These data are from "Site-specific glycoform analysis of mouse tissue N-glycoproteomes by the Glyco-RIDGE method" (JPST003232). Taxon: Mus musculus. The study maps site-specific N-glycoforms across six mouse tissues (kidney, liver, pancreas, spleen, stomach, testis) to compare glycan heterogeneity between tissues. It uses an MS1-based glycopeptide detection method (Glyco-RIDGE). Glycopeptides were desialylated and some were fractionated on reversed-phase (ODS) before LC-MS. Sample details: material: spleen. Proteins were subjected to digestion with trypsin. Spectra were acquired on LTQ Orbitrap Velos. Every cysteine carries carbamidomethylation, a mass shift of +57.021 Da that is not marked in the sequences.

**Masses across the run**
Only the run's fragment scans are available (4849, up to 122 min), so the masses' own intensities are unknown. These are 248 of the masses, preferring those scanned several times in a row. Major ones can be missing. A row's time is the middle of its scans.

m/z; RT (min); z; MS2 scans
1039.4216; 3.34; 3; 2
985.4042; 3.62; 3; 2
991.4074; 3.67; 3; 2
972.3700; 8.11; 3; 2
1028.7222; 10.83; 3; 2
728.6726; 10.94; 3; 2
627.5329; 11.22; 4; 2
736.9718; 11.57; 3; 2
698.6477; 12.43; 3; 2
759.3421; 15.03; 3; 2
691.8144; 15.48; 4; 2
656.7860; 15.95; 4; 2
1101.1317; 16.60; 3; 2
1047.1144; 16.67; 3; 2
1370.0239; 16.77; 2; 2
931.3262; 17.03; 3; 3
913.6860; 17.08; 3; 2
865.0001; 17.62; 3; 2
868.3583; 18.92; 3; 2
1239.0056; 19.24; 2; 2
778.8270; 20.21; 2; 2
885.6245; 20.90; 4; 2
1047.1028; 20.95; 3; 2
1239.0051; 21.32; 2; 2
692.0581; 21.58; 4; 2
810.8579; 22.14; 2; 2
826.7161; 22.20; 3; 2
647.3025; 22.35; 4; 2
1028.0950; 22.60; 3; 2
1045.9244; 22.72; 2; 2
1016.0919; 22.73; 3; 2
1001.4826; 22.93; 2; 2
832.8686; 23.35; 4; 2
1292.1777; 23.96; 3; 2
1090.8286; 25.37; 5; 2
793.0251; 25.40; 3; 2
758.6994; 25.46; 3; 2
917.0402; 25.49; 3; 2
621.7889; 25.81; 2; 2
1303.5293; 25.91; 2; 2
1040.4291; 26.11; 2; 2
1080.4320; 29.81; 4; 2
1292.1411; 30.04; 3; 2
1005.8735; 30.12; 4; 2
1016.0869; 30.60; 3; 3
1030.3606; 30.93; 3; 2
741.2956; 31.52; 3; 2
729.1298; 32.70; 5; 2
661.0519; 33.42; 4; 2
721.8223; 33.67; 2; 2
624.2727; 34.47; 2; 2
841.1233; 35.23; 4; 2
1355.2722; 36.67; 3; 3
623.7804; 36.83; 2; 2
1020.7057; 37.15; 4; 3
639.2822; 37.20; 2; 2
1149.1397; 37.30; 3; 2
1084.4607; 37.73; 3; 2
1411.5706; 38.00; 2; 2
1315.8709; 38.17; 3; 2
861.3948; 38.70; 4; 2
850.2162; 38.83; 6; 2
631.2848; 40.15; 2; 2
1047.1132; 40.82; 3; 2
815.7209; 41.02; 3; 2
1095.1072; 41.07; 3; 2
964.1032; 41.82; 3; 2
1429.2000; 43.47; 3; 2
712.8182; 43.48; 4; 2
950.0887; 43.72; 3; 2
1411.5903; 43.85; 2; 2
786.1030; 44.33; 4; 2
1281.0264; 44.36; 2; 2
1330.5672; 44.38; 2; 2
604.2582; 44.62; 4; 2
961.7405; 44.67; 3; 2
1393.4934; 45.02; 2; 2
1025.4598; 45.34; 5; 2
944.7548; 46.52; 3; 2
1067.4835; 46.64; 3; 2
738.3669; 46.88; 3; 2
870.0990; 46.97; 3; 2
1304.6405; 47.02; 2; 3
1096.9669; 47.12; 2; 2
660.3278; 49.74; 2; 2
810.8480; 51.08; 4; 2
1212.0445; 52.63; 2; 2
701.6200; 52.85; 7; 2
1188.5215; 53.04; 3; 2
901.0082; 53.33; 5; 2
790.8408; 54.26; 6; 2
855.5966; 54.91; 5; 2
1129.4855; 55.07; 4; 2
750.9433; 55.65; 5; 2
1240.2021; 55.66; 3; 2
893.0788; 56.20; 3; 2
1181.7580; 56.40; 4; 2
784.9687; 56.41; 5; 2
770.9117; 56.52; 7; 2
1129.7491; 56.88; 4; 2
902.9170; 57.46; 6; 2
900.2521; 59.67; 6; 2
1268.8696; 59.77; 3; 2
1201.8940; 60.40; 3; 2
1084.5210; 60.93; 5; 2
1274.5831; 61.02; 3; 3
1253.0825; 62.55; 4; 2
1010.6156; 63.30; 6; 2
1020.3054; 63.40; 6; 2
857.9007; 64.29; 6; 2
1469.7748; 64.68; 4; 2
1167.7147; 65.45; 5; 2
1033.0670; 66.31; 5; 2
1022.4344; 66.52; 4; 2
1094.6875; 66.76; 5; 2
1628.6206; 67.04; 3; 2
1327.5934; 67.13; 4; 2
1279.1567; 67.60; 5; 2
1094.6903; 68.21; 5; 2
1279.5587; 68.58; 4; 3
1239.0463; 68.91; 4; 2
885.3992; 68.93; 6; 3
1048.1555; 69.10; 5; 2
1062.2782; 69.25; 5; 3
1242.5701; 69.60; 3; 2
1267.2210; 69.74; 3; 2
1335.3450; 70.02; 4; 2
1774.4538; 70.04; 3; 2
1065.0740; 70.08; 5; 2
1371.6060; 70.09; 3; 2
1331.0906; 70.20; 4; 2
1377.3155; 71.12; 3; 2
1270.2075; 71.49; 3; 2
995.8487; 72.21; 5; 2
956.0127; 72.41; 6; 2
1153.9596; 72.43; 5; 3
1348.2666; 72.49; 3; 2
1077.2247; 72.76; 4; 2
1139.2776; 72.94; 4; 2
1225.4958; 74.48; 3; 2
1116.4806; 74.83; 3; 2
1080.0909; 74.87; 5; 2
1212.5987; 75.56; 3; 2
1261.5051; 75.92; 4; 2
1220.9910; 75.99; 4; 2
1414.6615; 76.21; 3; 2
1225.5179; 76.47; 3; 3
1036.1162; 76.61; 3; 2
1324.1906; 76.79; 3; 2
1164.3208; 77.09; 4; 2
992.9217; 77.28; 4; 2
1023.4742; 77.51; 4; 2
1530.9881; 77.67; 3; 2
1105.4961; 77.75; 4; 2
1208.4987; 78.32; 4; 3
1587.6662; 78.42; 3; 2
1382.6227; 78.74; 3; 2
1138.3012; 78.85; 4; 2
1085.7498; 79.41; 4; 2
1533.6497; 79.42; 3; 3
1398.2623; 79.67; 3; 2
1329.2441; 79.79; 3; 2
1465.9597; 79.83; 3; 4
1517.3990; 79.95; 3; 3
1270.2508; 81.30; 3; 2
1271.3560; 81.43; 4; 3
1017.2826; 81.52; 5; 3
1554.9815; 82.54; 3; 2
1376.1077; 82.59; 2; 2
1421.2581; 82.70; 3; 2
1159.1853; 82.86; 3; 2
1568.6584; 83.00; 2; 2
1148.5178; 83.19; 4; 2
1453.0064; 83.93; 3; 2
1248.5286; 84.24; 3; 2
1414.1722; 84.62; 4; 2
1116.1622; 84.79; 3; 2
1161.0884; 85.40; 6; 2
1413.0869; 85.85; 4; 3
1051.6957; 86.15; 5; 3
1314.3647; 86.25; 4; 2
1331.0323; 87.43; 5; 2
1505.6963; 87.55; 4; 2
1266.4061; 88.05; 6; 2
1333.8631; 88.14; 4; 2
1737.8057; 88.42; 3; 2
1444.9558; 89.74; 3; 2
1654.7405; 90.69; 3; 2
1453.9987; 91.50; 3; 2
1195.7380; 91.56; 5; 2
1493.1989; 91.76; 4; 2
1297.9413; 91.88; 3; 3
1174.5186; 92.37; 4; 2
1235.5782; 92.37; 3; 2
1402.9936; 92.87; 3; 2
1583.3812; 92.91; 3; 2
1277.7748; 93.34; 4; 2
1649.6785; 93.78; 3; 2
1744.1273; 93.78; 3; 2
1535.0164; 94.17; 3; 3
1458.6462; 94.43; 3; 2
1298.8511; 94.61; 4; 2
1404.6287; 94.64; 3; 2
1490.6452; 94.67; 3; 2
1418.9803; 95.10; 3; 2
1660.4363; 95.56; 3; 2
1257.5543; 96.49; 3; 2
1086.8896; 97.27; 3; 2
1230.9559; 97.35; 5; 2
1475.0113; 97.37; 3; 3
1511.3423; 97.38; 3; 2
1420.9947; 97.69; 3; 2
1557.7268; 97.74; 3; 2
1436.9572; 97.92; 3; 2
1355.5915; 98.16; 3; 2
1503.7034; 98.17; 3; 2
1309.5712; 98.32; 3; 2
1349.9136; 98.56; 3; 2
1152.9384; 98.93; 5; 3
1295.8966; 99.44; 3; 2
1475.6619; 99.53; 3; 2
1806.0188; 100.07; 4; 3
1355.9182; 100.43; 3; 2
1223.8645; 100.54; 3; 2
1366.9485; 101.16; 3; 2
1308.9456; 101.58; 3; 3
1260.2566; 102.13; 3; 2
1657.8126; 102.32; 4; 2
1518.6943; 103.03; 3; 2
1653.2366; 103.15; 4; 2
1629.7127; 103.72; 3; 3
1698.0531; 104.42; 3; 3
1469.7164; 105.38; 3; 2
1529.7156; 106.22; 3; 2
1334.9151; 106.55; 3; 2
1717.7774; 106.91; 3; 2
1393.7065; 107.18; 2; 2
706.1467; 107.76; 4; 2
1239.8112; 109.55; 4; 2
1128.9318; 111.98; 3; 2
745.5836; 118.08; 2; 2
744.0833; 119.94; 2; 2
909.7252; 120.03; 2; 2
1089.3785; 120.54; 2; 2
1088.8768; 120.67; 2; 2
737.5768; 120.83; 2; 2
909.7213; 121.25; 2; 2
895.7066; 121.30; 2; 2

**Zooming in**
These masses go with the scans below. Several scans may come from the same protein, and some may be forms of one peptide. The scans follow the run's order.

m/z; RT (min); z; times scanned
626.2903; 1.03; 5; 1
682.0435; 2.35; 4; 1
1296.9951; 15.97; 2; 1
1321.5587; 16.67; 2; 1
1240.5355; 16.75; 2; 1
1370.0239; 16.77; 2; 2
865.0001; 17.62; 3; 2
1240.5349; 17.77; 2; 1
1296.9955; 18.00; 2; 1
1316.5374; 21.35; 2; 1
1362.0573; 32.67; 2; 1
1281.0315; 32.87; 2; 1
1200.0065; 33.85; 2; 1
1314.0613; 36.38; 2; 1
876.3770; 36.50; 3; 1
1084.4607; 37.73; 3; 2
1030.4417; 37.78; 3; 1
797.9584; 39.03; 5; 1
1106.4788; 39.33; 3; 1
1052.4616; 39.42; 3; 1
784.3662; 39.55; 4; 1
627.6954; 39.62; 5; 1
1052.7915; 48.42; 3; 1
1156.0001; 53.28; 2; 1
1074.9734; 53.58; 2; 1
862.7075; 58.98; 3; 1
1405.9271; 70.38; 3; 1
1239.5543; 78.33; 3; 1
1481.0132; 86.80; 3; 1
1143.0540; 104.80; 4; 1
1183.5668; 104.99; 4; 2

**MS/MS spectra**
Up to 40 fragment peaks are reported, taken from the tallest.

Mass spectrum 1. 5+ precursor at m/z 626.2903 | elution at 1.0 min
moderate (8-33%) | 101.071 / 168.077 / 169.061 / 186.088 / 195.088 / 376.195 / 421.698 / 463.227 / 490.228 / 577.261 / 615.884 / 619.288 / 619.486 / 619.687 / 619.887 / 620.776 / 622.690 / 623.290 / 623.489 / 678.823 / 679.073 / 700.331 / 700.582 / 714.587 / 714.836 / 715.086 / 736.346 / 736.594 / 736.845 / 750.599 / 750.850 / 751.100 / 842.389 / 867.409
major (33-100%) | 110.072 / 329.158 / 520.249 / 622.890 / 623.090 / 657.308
Proposed sequence: QGSGSGQSPSRGRHGSGLGHSSSHGQHGSGSGR
Match probability: 90%
Fragment matches: immonium H = 110.072 | y6 = 520.249 | prec-NH3^5 = 622.890 | prec-NH3^5 isotope = 623.090 | y7 = 657.308 | y7++ = 329.158 | prec-H2O^5 = 622.690 | prec-NH3^5 2nd isotope = 623.290 | y13++ = 620.776 | b19-NH3++ = 867.409 | y9 = 842.389 | y5 = 463.227 | y10++ = 490.228 | y9++ = 421.698 | prec-NH3^5 3rd isotope = 623.489 | b2-H2O = 168.077 | b2-NH3 = 169.061 | y12++ = 577.261 | HG internal = 195.088 | a1 = 101.071 | b2 = 186.088 | y4 = 376.195 | y22+++ = 700.331

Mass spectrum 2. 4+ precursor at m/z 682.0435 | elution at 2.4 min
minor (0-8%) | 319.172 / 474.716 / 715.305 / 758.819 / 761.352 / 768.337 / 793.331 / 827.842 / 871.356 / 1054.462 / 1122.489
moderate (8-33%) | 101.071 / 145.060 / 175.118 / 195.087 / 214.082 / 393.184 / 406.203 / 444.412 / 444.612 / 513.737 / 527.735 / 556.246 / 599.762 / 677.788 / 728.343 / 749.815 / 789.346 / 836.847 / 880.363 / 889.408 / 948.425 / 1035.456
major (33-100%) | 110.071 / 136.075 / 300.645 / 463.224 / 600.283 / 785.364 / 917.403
Proposed sequence: SGQSSRGEQHGSSSGSSSSYGQHGSGSR
Match probability: 99%
Fragment matches: immonium H = 110.071 | y5 = 463.224 | y6 = 600.283 | immonium Y = 136.075 | b9 = 917.403 | y6++ = 300.645 | y8 = 785.364 | b8 = 789.346 | b11++ = 556.246 | y4 = 406.203 | immonium Q = 101.071 | b2 = 145.060 | prec-NH3++++ = 677.788 | a9 = 889.408 | y9 = 948.425 | y1 = 175.118 | b10++ = 527.735 | b18-H2O++ = 836.847 | b19-H2O++ = 880.363 | HG internal = 195.087 | y7 = 728.343 | b12++ = 599.762 | b16-H2O++ = 749.815 | y10 = 1035.456 | y8++ = 393.184 | b17-H2O++ = 793.331 | y8-NH3 = 768.337 | b10 = 1054.462 | y9++ = 474.716 | y3 = 319.172 | y18-NH3++ = 827.842 | b15++ = 715.305 | b16++ = 758.819 | a8 = 761.352 | y11 = 1122.489

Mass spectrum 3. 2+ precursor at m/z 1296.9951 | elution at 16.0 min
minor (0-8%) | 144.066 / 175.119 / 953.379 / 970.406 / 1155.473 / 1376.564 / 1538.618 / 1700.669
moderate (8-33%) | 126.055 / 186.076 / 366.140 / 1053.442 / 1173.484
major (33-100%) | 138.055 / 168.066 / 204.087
Proposed sequence: no reliable match

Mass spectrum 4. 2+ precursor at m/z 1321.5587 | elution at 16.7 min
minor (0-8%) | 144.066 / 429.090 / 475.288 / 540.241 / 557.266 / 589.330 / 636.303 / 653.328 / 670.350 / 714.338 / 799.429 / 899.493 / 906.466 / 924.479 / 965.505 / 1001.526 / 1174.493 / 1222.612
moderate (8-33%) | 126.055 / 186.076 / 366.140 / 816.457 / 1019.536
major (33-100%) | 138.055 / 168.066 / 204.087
Proposed sequence: LN[+1825.6610]NSQIK
Match probability: 90%
Fragment matches: ox HexNAc fragment = 138.055 | ox HexNAc-2H2O = 168.066 | ox HexNAc = 204.087 | Y1 = 1019.536 | ox HexHexNAc = 366.140 | ox HexNAc-H2O = 186.076 | Y0 = 816.457 | ox HexNAc fragment = 144.066 | Y2 = 1222.612 | b5 = 557.266 | y5 = 589.330 | b5-NH3 = 540.241 | b6-NH3 = 653.328 | y4 = 475.288 | b6 = 670.350

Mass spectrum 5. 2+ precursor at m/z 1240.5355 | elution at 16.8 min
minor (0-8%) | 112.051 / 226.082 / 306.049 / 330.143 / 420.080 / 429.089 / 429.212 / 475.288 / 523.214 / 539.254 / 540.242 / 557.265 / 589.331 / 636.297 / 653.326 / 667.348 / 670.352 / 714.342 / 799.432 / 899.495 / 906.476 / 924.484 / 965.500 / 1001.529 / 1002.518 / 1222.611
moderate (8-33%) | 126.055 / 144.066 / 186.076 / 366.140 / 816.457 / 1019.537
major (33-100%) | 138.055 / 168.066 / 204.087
Proposed sequence: LN[+1663.6082]NSQIK
Match probability: 90%
Fragment matches: ox HexNAc fragment = 138.055 | ox HexNAc = 204.087 | ox HexNAc-2H2O = 168.066 | Y1 = 1019.537 | ox HexNAc-H2O = 186.076 | Y0 = 816.457 | ox HexHexNAc = 366.140 | ox HexNAc fragment = 144.066 | Y2 = 1222.611 | y5 = 589.331 | b5 = 557.265 | y4 = 475.288 | b6-NH3 = 653.326 | b5-NH3 = 540.242 | b6 = 670.352 | b5-H2O = 539.254 | NSQ internal = 330.143 | b4 = 429.212

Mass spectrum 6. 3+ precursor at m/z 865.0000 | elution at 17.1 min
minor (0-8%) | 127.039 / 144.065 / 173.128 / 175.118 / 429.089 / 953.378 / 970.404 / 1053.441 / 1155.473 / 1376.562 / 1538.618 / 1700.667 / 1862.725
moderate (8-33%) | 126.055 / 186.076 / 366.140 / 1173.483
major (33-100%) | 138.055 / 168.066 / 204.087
Proposed sequence: unidentified

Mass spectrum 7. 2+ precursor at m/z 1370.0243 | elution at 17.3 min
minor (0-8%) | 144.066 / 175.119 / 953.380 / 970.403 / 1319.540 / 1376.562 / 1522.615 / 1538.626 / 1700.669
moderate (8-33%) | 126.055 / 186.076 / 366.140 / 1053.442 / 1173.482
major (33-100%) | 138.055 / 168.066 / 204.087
Proposed sequence: no peptide assigned

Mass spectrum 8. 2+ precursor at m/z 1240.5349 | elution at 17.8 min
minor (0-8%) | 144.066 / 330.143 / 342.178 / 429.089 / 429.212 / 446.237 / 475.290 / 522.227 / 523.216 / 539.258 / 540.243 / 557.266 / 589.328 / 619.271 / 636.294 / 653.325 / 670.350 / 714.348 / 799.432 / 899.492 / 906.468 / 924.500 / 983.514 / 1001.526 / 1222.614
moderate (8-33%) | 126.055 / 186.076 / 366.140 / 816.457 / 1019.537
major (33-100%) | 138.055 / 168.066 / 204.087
Proposed sequence: LN[+1663.6082]NSQIK
Match probability: 90%
Fragment matches: ox HexNAc fragment = 138.055 | ox HexNAc = 204.087 | ox HexNAc-2H2O = 168.066 | Y1 = 1019.537 | ox HexNAc-H2O = 186.076 | Y0 = 816.457 | ox HexHexNAc = 366.140 | ox HexNAc fragment = 144.066 | Y2 = 1222.614 | y5 = 589.328 | b5 = 557.266 | b5-NH3 = 540.243 | b6-NH3 = 653.325 | y4 = 475.290 | b6 = 670.350 | b5-H2O = 539.258 | NSQ internal = 330.143 | b4 = 429.212 | b3 = 342.178

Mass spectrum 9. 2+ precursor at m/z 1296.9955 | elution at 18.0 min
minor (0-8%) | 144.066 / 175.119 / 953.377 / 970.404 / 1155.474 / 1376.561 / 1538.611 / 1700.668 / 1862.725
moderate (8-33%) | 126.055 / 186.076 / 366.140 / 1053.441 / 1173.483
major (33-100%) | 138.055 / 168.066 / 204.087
Proposed sequence: unassigned

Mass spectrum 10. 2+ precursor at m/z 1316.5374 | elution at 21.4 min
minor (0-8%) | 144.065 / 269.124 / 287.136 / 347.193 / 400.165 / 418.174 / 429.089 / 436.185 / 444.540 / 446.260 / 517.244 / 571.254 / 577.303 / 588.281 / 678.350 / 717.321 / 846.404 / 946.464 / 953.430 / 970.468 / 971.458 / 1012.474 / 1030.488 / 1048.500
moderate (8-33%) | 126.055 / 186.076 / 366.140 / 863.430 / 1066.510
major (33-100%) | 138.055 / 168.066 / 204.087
Proposed sequence: NATMVAEK with an N-glycan of about 1769 Da, composition not settled
Match probability: 90%
Fragment matches: ox HexNAc fragment = 138.055 | ox HexNAc-2H2O = 168.066 | ox HexNAc = 204.087 | Y0 = 863.430 | ox HexHexNAc = 366.140 | ox HexNAc-H2O = 186.076 | Y1 = 1066.510 | ox HexNAc fragment = 144.065 | y3 = 347.193 | y4 = 446.260 | b4 = 418.174 | b4-H2O = 400.165 | b5 = 517.244 | y6 = 678.350 | y5 = 577.303 | b3-H2O = 269.124 | b6 = 588.281 | b6-NH3 = 571.254 | b3 = 287.136 | b7 = 717.321

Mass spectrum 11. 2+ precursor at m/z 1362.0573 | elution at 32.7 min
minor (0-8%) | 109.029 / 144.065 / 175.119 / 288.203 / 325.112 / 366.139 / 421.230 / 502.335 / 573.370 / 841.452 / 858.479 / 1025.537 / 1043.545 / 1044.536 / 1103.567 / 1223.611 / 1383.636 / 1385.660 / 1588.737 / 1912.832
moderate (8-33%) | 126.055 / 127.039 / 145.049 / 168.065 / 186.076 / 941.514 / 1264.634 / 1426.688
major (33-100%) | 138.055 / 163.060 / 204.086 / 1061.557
Proposed sequence: NGN[+1864.6342]ATLLR
Match probability: 90%
Fragment matches: Y1 = 1061.557 | ox HexNAc = 204.086 | ox HexNAc fragment = 138.055 | ox HexNAc-2H2O = 168.065 | Y2 = 1264.634 | ox HexNAc-H2O = 186.076 | Y3 = 1426.688 | Y0 = 858.479 | ox HexHexNAc = 366.139 | y1 = 175.119 | ox HexNAc fragment = 144.065 | Y4 = 1588.737 | y5 = 573.370 | y4 = 502.335 | y2 = 288.203

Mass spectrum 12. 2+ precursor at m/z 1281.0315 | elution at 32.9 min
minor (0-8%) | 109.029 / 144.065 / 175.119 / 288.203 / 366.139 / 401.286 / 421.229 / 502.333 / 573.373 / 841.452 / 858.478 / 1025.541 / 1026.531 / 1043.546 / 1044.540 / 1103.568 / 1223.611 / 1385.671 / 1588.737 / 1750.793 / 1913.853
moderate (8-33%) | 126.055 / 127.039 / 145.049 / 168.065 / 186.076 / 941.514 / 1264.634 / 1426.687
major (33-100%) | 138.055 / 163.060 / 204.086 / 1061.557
Proposed sequence: NGN[+1702.5813]ATLLR
Match probability: 90%
Fragment matches: Y1 = 1061.557 | ox HexNAc = 204.086 | ox HexNAc fragment = 138.055 | ox HexNAc-2H2O = 168.065 | ox HexNAc-H2O = 186.076 | Y2 = 1264.634 | Y3 = 1426.687 | Y0 = 858.478 | y1 = 175.119 | ox HexHexNAc = 366.139 | ox HexNAc fragment = 144.065 | Y4 = 1588.737 | Y5 = 1750.793 | y2 = 288.203 | y5 = 573.373 | y3 = 401.286 | y4 = 502.333

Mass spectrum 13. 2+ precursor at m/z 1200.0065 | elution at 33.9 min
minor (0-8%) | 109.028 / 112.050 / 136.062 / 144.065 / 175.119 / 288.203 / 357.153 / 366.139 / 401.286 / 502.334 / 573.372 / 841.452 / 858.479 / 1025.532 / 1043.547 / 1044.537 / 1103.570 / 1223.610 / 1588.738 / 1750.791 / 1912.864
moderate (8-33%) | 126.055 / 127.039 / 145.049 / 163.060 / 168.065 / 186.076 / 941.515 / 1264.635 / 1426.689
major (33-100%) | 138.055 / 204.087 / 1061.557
Proposed sequence: NGN[+1540.5285]ATLLR
Match probability: 90%
Fragment matches: Y1 = 1061.557 | ox HexNAc = 204.087 | ox HexNAc fragment = 138.055 | ox HexNAc-2H2O = 168.065 | ox HexNAc-H2O = 186.076 | Y2 = 1264.635 | Y3 = 1426.689 | Y0 = 858.479 | y1 = 175.119 | ox HexNAc fragment = 144.065 | ox HexHexNAc = 366.139 | Y4 = 1588.738 | y3 = 401.286 | Y5 = 1750.791 | y4 = 502.334 | y5 = 573.372 | y2 = 288.203 | b4 = 357.153

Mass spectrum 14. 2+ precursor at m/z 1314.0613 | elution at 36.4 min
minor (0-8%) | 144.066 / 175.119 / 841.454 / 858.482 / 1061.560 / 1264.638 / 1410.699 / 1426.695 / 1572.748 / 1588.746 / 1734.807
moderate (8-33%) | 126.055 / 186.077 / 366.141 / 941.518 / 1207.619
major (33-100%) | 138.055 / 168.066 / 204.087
Proposed sequence: unassigned

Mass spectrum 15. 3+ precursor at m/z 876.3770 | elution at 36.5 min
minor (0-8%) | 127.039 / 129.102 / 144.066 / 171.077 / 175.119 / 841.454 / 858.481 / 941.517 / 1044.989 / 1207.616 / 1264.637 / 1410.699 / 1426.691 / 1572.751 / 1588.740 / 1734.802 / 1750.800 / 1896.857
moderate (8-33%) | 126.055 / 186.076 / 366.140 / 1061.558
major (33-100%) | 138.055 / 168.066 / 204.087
Proposed sequence: unidentified

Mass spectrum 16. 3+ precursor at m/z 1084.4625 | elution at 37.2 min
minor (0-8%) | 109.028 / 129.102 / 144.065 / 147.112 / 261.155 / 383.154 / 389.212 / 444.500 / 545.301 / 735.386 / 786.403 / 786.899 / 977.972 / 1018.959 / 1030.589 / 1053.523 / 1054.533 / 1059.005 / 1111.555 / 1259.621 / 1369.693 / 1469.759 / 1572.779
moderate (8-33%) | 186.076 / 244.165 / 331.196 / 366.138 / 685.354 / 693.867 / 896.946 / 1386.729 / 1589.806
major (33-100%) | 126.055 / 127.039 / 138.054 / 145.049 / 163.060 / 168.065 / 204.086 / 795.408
Proposed sequence: NGN[+1864.6342]ATLLRTDSPK
Match probability: 90%
Fragment matches: ox HexNAc = 204.086 | ox HexNAc fragment = 138.054 | Y1++ = 795.408 | ox HexNAc-2H2O = 168.065 | Y1 = 1589.806 | ox HexNAc-H2O = 186.076 | Y2++ = 896.946 | ox HexHexNAc = 366.138 | Y0++ = 693.867 | y3 = 331.196 | Y0 = 1386.729 | y6-H2O = 685.354 | y2 = 244.165 | Y3++ = 977.972 | ox HexNAc fragment = 144.065 | y9 = 1030.589 | y1 = 147.112 | Y4++ = 1059.005 | y1-H2O = 129.102

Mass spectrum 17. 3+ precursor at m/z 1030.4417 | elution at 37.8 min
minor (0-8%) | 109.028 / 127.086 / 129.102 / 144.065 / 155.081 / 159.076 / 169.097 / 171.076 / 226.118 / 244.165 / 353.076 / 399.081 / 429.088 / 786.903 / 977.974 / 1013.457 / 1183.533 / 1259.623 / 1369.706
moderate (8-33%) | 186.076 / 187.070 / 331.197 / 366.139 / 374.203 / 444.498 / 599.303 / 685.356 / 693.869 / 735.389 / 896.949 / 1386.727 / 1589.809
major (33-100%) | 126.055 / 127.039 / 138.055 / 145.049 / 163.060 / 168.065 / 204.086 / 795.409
Proposed sequence: no confident match

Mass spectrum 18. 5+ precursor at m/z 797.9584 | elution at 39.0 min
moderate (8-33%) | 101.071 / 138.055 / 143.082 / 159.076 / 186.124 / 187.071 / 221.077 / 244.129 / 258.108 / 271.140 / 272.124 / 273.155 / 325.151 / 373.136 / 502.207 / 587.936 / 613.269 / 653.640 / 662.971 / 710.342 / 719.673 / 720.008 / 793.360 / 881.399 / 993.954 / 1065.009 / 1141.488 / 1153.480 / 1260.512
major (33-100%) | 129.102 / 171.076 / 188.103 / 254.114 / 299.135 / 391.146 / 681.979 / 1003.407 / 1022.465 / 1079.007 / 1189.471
Proposed sequence: unknown

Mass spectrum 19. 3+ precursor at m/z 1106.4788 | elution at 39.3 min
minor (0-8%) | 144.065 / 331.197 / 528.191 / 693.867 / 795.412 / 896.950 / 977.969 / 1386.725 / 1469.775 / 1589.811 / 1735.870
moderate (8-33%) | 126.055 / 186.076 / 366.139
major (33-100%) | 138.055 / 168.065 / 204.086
Proposed sequence: no reliable match

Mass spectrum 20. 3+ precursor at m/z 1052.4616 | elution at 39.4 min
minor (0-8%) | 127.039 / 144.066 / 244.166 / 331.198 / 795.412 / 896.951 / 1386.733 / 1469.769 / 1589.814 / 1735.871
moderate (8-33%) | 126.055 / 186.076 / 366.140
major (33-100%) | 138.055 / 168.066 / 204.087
Proposed sequence: not identified

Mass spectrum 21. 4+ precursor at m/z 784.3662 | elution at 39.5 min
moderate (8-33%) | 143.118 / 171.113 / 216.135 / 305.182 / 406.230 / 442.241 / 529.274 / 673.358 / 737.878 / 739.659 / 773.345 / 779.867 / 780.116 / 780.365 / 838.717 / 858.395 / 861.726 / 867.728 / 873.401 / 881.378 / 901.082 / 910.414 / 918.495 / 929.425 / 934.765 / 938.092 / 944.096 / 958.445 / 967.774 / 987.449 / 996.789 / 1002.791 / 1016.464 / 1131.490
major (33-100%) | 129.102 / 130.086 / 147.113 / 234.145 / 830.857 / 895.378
Proposed sequence: GLRDSPSSSEDREEDEPSSRPVTSQTASK
Match probability: 99%
Fragment matches: b15++ = 830.857 | y2 = 234.145 | y1-H2O = 129.102 | y1 = 147.113 | b16++ = 895.378 | y1-NH3 = 130.086 | b26+++ = 944.096 | y2-H2O = 216.135 | b25+++ = 910.414 | y3 = 305.182 | b27+++ = 967.774 | b4 = 442.241 | y13++ = 673.358 | a2 = 143.118 | b24+++ = 867.728 | prec-NH3++++ = 780.116 | prec-NH3++++ isotope = 780.365 | b11 = 1131.490 | b28+++ = 996.789 | b10 = 1016.464 | y4 = 406.230 | y14++ = 737.878 | b20+++ = 739.659 | y9 = 918.495 | b14++ = 773.345 | b23+++ = 838.717 | prec-H2O++++ = 779.867 | b5 = 529.274 | b2 = 171.113

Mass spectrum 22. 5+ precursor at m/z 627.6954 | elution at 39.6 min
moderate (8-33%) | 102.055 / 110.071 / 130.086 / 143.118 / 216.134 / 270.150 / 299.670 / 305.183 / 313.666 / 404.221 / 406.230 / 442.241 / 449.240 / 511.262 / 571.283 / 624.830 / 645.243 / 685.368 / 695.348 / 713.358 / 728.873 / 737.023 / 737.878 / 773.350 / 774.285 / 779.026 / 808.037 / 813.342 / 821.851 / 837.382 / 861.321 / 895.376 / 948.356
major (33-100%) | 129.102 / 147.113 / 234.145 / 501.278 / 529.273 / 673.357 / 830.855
The same neutral mass as scan 21, in a different charge state and at about the same time. Recurring here: scan 21's b15++, b16++, y1, y2, y3, y4, y13++ and y14++.
Proposed sequence: GLRDSPSSSEDREEDEPSSRPVTSQTASK
Match probability: 90%
Fragment matches: b5 = 529.273 | y13++ = 673.357 | y2 = 234.145 | b15++ = 830.855 | y1-H2O = 129.102 | a5 = 501.278 | y1 = 147.113 | y12++ = 624.830 | immonium E = 102.055 | b6++ = 313.666 | y1-NH3 = 130.086 | b4 = 442.241 | y3 = 305.183 | y13+++ = 449.240 | y2-H2O = 216.134 | y22+++ = 808.037 | b7 = 713.358 | y4 = 406.230 | b7-H2O = 695.348 | b5-H2O = 511.262 | y21+++ = 779.026 | y14++ = 737.878 | a2 = 143.118 | b16++ = 895.376 | b15-H2O++ = 821.851 | y14-H2O++ = 728.873 | b14++ = 773.350

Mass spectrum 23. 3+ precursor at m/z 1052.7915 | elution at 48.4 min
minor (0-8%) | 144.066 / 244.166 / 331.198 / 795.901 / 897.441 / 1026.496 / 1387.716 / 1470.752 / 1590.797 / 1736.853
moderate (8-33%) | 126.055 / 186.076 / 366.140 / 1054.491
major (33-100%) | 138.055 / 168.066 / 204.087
Proposed sequence: unassigned

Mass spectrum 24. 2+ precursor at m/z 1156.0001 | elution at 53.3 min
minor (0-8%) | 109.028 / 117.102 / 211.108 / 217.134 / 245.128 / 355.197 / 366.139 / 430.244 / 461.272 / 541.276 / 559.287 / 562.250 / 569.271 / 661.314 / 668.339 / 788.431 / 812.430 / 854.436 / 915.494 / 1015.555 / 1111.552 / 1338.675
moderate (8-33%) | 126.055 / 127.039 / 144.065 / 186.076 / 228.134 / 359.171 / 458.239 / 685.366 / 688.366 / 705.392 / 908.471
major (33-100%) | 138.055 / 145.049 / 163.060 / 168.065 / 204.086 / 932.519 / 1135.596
Proposed sequence: VQPFN[+1378.4757]VTK
Match probability: 90%
Fragment matches: ox HexNAc fragment = 138.055 | ox HexNAc = 204.086 | Y1 = 1135.596 | ox HexNAc-2H2O = 168.065 | Y0 = 932.519 | y6 = 705.392 | ox HexNAc-H2O = 186.076 | y6-NH3 = 688.366 | b2 = 228.134 | PFNV internal = 458.239 | PFN internal = 359.171 | b6 = 685.366 | ox HexNAc fragment = 144.065 | ox HexHexNAc = 366.139 | b2-NH3 = 211.108 | y4 = 461.272 | Y2 = 1338.675 | b6-NH3 = 668.339 | PFNVT internal = 559.287 | b5-NH3 = 569.271 | PF internal = 245.128 | PF-CO internal = 217.134

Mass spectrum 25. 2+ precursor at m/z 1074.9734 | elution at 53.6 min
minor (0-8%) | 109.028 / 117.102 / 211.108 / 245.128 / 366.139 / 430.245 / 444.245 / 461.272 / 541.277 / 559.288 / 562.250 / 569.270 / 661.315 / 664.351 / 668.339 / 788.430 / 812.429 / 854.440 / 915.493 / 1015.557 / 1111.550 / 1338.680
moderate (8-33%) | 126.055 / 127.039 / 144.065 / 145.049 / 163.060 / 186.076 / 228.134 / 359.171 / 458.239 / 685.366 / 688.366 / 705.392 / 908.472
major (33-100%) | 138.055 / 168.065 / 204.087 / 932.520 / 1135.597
Proposed sequence: VQPFN[+1216.4229]VTK
Match probability: 90%
Fragment matches: ox HexNAc fragment = 138.055 | ox HexNAc = 204.087 | ox HexNAc-2H2O = 168.065 | Y1 = 1135.597 | Y0 = 932.520 | ox HexNAc-H2O = 186.076 | y6 = 705.392 | y6-NH3 = 688.366 | b2 = 228.134 | PFNV internal = 458.239 | PFN internal = 359.171 | b6 = 685.366 | ox HexNAc fragment = 144.065 | b2-NH3 = 211.108 | ox HexHexNAc = 366.139 | y4 = 461.272 | b6-NH3 = 668.339 | PFNVT internal = 559.288 | b5-NH3 = 569.270 | Y2 = 1338.680 | y4-NH3 = 444.245 | PF internal = 245.128

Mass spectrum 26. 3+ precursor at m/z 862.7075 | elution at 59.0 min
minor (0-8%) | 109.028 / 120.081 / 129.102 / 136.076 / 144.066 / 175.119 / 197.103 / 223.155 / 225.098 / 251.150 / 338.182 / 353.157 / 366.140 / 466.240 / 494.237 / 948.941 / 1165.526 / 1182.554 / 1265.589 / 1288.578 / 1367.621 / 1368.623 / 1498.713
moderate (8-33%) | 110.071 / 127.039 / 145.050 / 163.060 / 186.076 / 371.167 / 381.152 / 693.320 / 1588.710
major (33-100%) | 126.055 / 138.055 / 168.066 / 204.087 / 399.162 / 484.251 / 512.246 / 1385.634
Proposed sequence: unidentified

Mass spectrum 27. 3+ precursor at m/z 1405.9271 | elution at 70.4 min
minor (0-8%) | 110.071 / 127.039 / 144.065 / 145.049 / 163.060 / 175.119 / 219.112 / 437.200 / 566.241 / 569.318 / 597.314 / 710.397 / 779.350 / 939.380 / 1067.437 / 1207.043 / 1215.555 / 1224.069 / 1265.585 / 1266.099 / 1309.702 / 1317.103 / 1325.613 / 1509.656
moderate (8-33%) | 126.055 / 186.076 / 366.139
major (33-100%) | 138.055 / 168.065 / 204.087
Proposed sequence: FAIQHINNNTNLQCNVEMMR plus an N-glycan near 1769 Da; its composition is open
Match probability: 90%
Fragment matches: ox HexNAc fragment = 138.055 | ox HexNAc = 204.087 | ox HexNAc-2H2O = 168.065 | ox HexHexNAc = 366.139 | ox HexNAc-H2O = 186.076 | ox HexNAc fragment = 144.065 | b5 = 597.314 | b6 = 710.397 | Y0++ = 1224.069 | y1 = 175.119 | a5 = 569.318 | Y1++ = 1325.613 | y3 = 437.200 | y8 = 1067.437 | y4 = 566.241 | y7 = 939.380 | immonium H = 110.071 | b2 = 219.112 | y6 = 779.350 | y12 = 1509.656

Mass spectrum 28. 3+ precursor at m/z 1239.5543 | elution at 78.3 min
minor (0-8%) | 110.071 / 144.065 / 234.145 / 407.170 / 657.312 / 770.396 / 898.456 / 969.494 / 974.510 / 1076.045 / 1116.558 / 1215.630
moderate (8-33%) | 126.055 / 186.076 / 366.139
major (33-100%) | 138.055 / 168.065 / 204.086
Proposed sequence: YWGIHLQAFVQNGTVSK, glycosylated (about 1769 Da of glycan, composition uncertain)
Match probability: 90%
Fragment matches: ox HexNAc fragment = 138.055 | ox HexNAc = 204.086 | ox HexNAc-2H2O = 168.065 | ox HexHexNAc = 366.139 | ox HexNAc-H2O = 186.076 | ox HexNAc fragment = 144.065 | Y1++ = 1076.045 | b5 = 657.312 | b9 = 1116.558 | b3 = 407.170 | b7 = 898.456 | b6 = 770.396 | b10 = 1215.630 | Y0++ = 974.510 | b8 = 969.494 | y2 = 234.145 | immonium H = 110.071

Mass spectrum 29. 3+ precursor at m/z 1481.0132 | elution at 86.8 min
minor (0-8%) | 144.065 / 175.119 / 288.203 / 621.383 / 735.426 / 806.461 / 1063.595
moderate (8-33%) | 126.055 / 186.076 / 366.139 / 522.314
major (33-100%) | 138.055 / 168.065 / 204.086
Proposed sequence: no peptide assigned

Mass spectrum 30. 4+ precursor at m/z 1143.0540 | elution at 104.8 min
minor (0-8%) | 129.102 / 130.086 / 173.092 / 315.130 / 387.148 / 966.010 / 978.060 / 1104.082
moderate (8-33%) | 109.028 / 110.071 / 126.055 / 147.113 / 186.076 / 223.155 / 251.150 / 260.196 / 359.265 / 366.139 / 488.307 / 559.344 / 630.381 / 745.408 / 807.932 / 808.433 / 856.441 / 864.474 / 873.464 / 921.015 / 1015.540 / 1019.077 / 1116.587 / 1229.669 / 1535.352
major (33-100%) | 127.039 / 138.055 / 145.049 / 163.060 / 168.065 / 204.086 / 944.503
Proposed sequence: unknown

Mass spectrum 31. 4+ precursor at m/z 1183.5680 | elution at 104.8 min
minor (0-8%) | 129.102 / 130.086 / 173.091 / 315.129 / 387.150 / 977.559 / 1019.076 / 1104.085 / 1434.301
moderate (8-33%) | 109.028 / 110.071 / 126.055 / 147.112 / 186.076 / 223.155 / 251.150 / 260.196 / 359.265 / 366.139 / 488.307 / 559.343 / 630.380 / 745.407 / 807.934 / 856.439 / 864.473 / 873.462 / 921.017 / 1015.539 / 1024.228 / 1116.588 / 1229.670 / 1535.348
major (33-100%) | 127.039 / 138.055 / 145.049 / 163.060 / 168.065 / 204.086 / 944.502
Proposed sequence: not identified

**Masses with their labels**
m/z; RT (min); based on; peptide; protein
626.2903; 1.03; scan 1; QGSGSGQSPSRGRHGSGLGHSSSHGQHGSGSGR; HRNR of Homo sapiens, a contaminant
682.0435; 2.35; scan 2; SGQSSRGEQHGSSSGSSSSYGQHGSGSR; HRNR of Homo sapiens, a contaminant
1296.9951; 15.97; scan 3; no label; -
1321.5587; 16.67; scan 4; LN[+1825.6610]NSQIK; Lamp2
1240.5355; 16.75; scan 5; LN[+1663.6082]NSQIK; Lamp2
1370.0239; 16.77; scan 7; no label; -
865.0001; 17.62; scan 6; no label; -
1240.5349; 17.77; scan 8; LN[+1663.6082]NSQIK; Lamp2
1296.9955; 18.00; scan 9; no label; -
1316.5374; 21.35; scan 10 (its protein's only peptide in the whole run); NATMVAEK carrying about 1769 Da of N-glycan of unsettled composition; Mmp8 (rests on one peptide)
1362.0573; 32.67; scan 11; NGN[+1864.6342]ATLLR; H2-D1 (or a close relative)
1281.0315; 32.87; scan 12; NGN[+1702.5813]ATLLR; H2-D1 (or a close relative)
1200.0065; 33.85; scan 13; NGN[+1540.5285]ATLLR; H2-D1 (or a close relative)
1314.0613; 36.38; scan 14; no label; -
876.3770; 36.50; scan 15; no label; -
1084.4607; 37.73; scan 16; NGN[+1864.6342]ATLLRTDSPK; H2-D1 (or a close relative)
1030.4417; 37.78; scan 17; no label; -
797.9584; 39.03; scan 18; no label; -
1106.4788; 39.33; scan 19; no label; -
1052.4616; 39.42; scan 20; no label; -
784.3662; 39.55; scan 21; GLRDSPSSSEDREEDEPSSRPVTSQTASK; Tor1aip1
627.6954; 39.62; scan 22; GLRDSPSSSEDREEDEPSSRPVTSQTASK; Tor1aip1
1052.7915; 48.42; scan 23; no label; -
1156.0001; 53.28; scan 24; VQPFN[+1378.4757]VTK; Lamp2
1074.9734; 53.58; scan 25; VQPFN[+1216.4229]VTK; Lamp2
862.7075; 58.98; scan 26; no label; -
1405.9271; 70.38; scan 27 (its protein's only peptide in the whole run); FAIQHINNNTNLQCNVEMMR plus an N-glycan near 1769 Da; its composition is open; Ear1 (rests on one peptide)
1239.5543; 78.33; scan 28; YWGIHLQAFVQNGTVSK, glycosylated (about 1769 Da of glycan, composition uncertain); Lamp2
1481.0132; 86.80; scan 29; no label; -
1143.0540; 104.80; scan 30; no label; -
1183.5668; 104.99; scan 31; no label; -

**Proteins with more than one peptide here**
- Scans 1 and 2: 2 peptides of Hornerin (HRNR, Q86YZ3, Homo sapiens), a common contaminant. These scans cover residues 1705-1737 and 1904-1931 of its 2850 residues.
- Scans 4, 5, 8, 24, 25 and 28: 3 peptides of Lysosome-associated membrane glycoprotein 2 (Lamp2, P17047). These scans cover residues 164-180, 279-285 and 357-364 of its 415 residues.
- Scans 11, 12, 13 and 16: 2 peptides of H-2 class I histocompatibility antigen, D-B alpha chain (H2-D1, P01899). These scans cover residues 198-210 of its 362 residues. Each could also come from a close relative.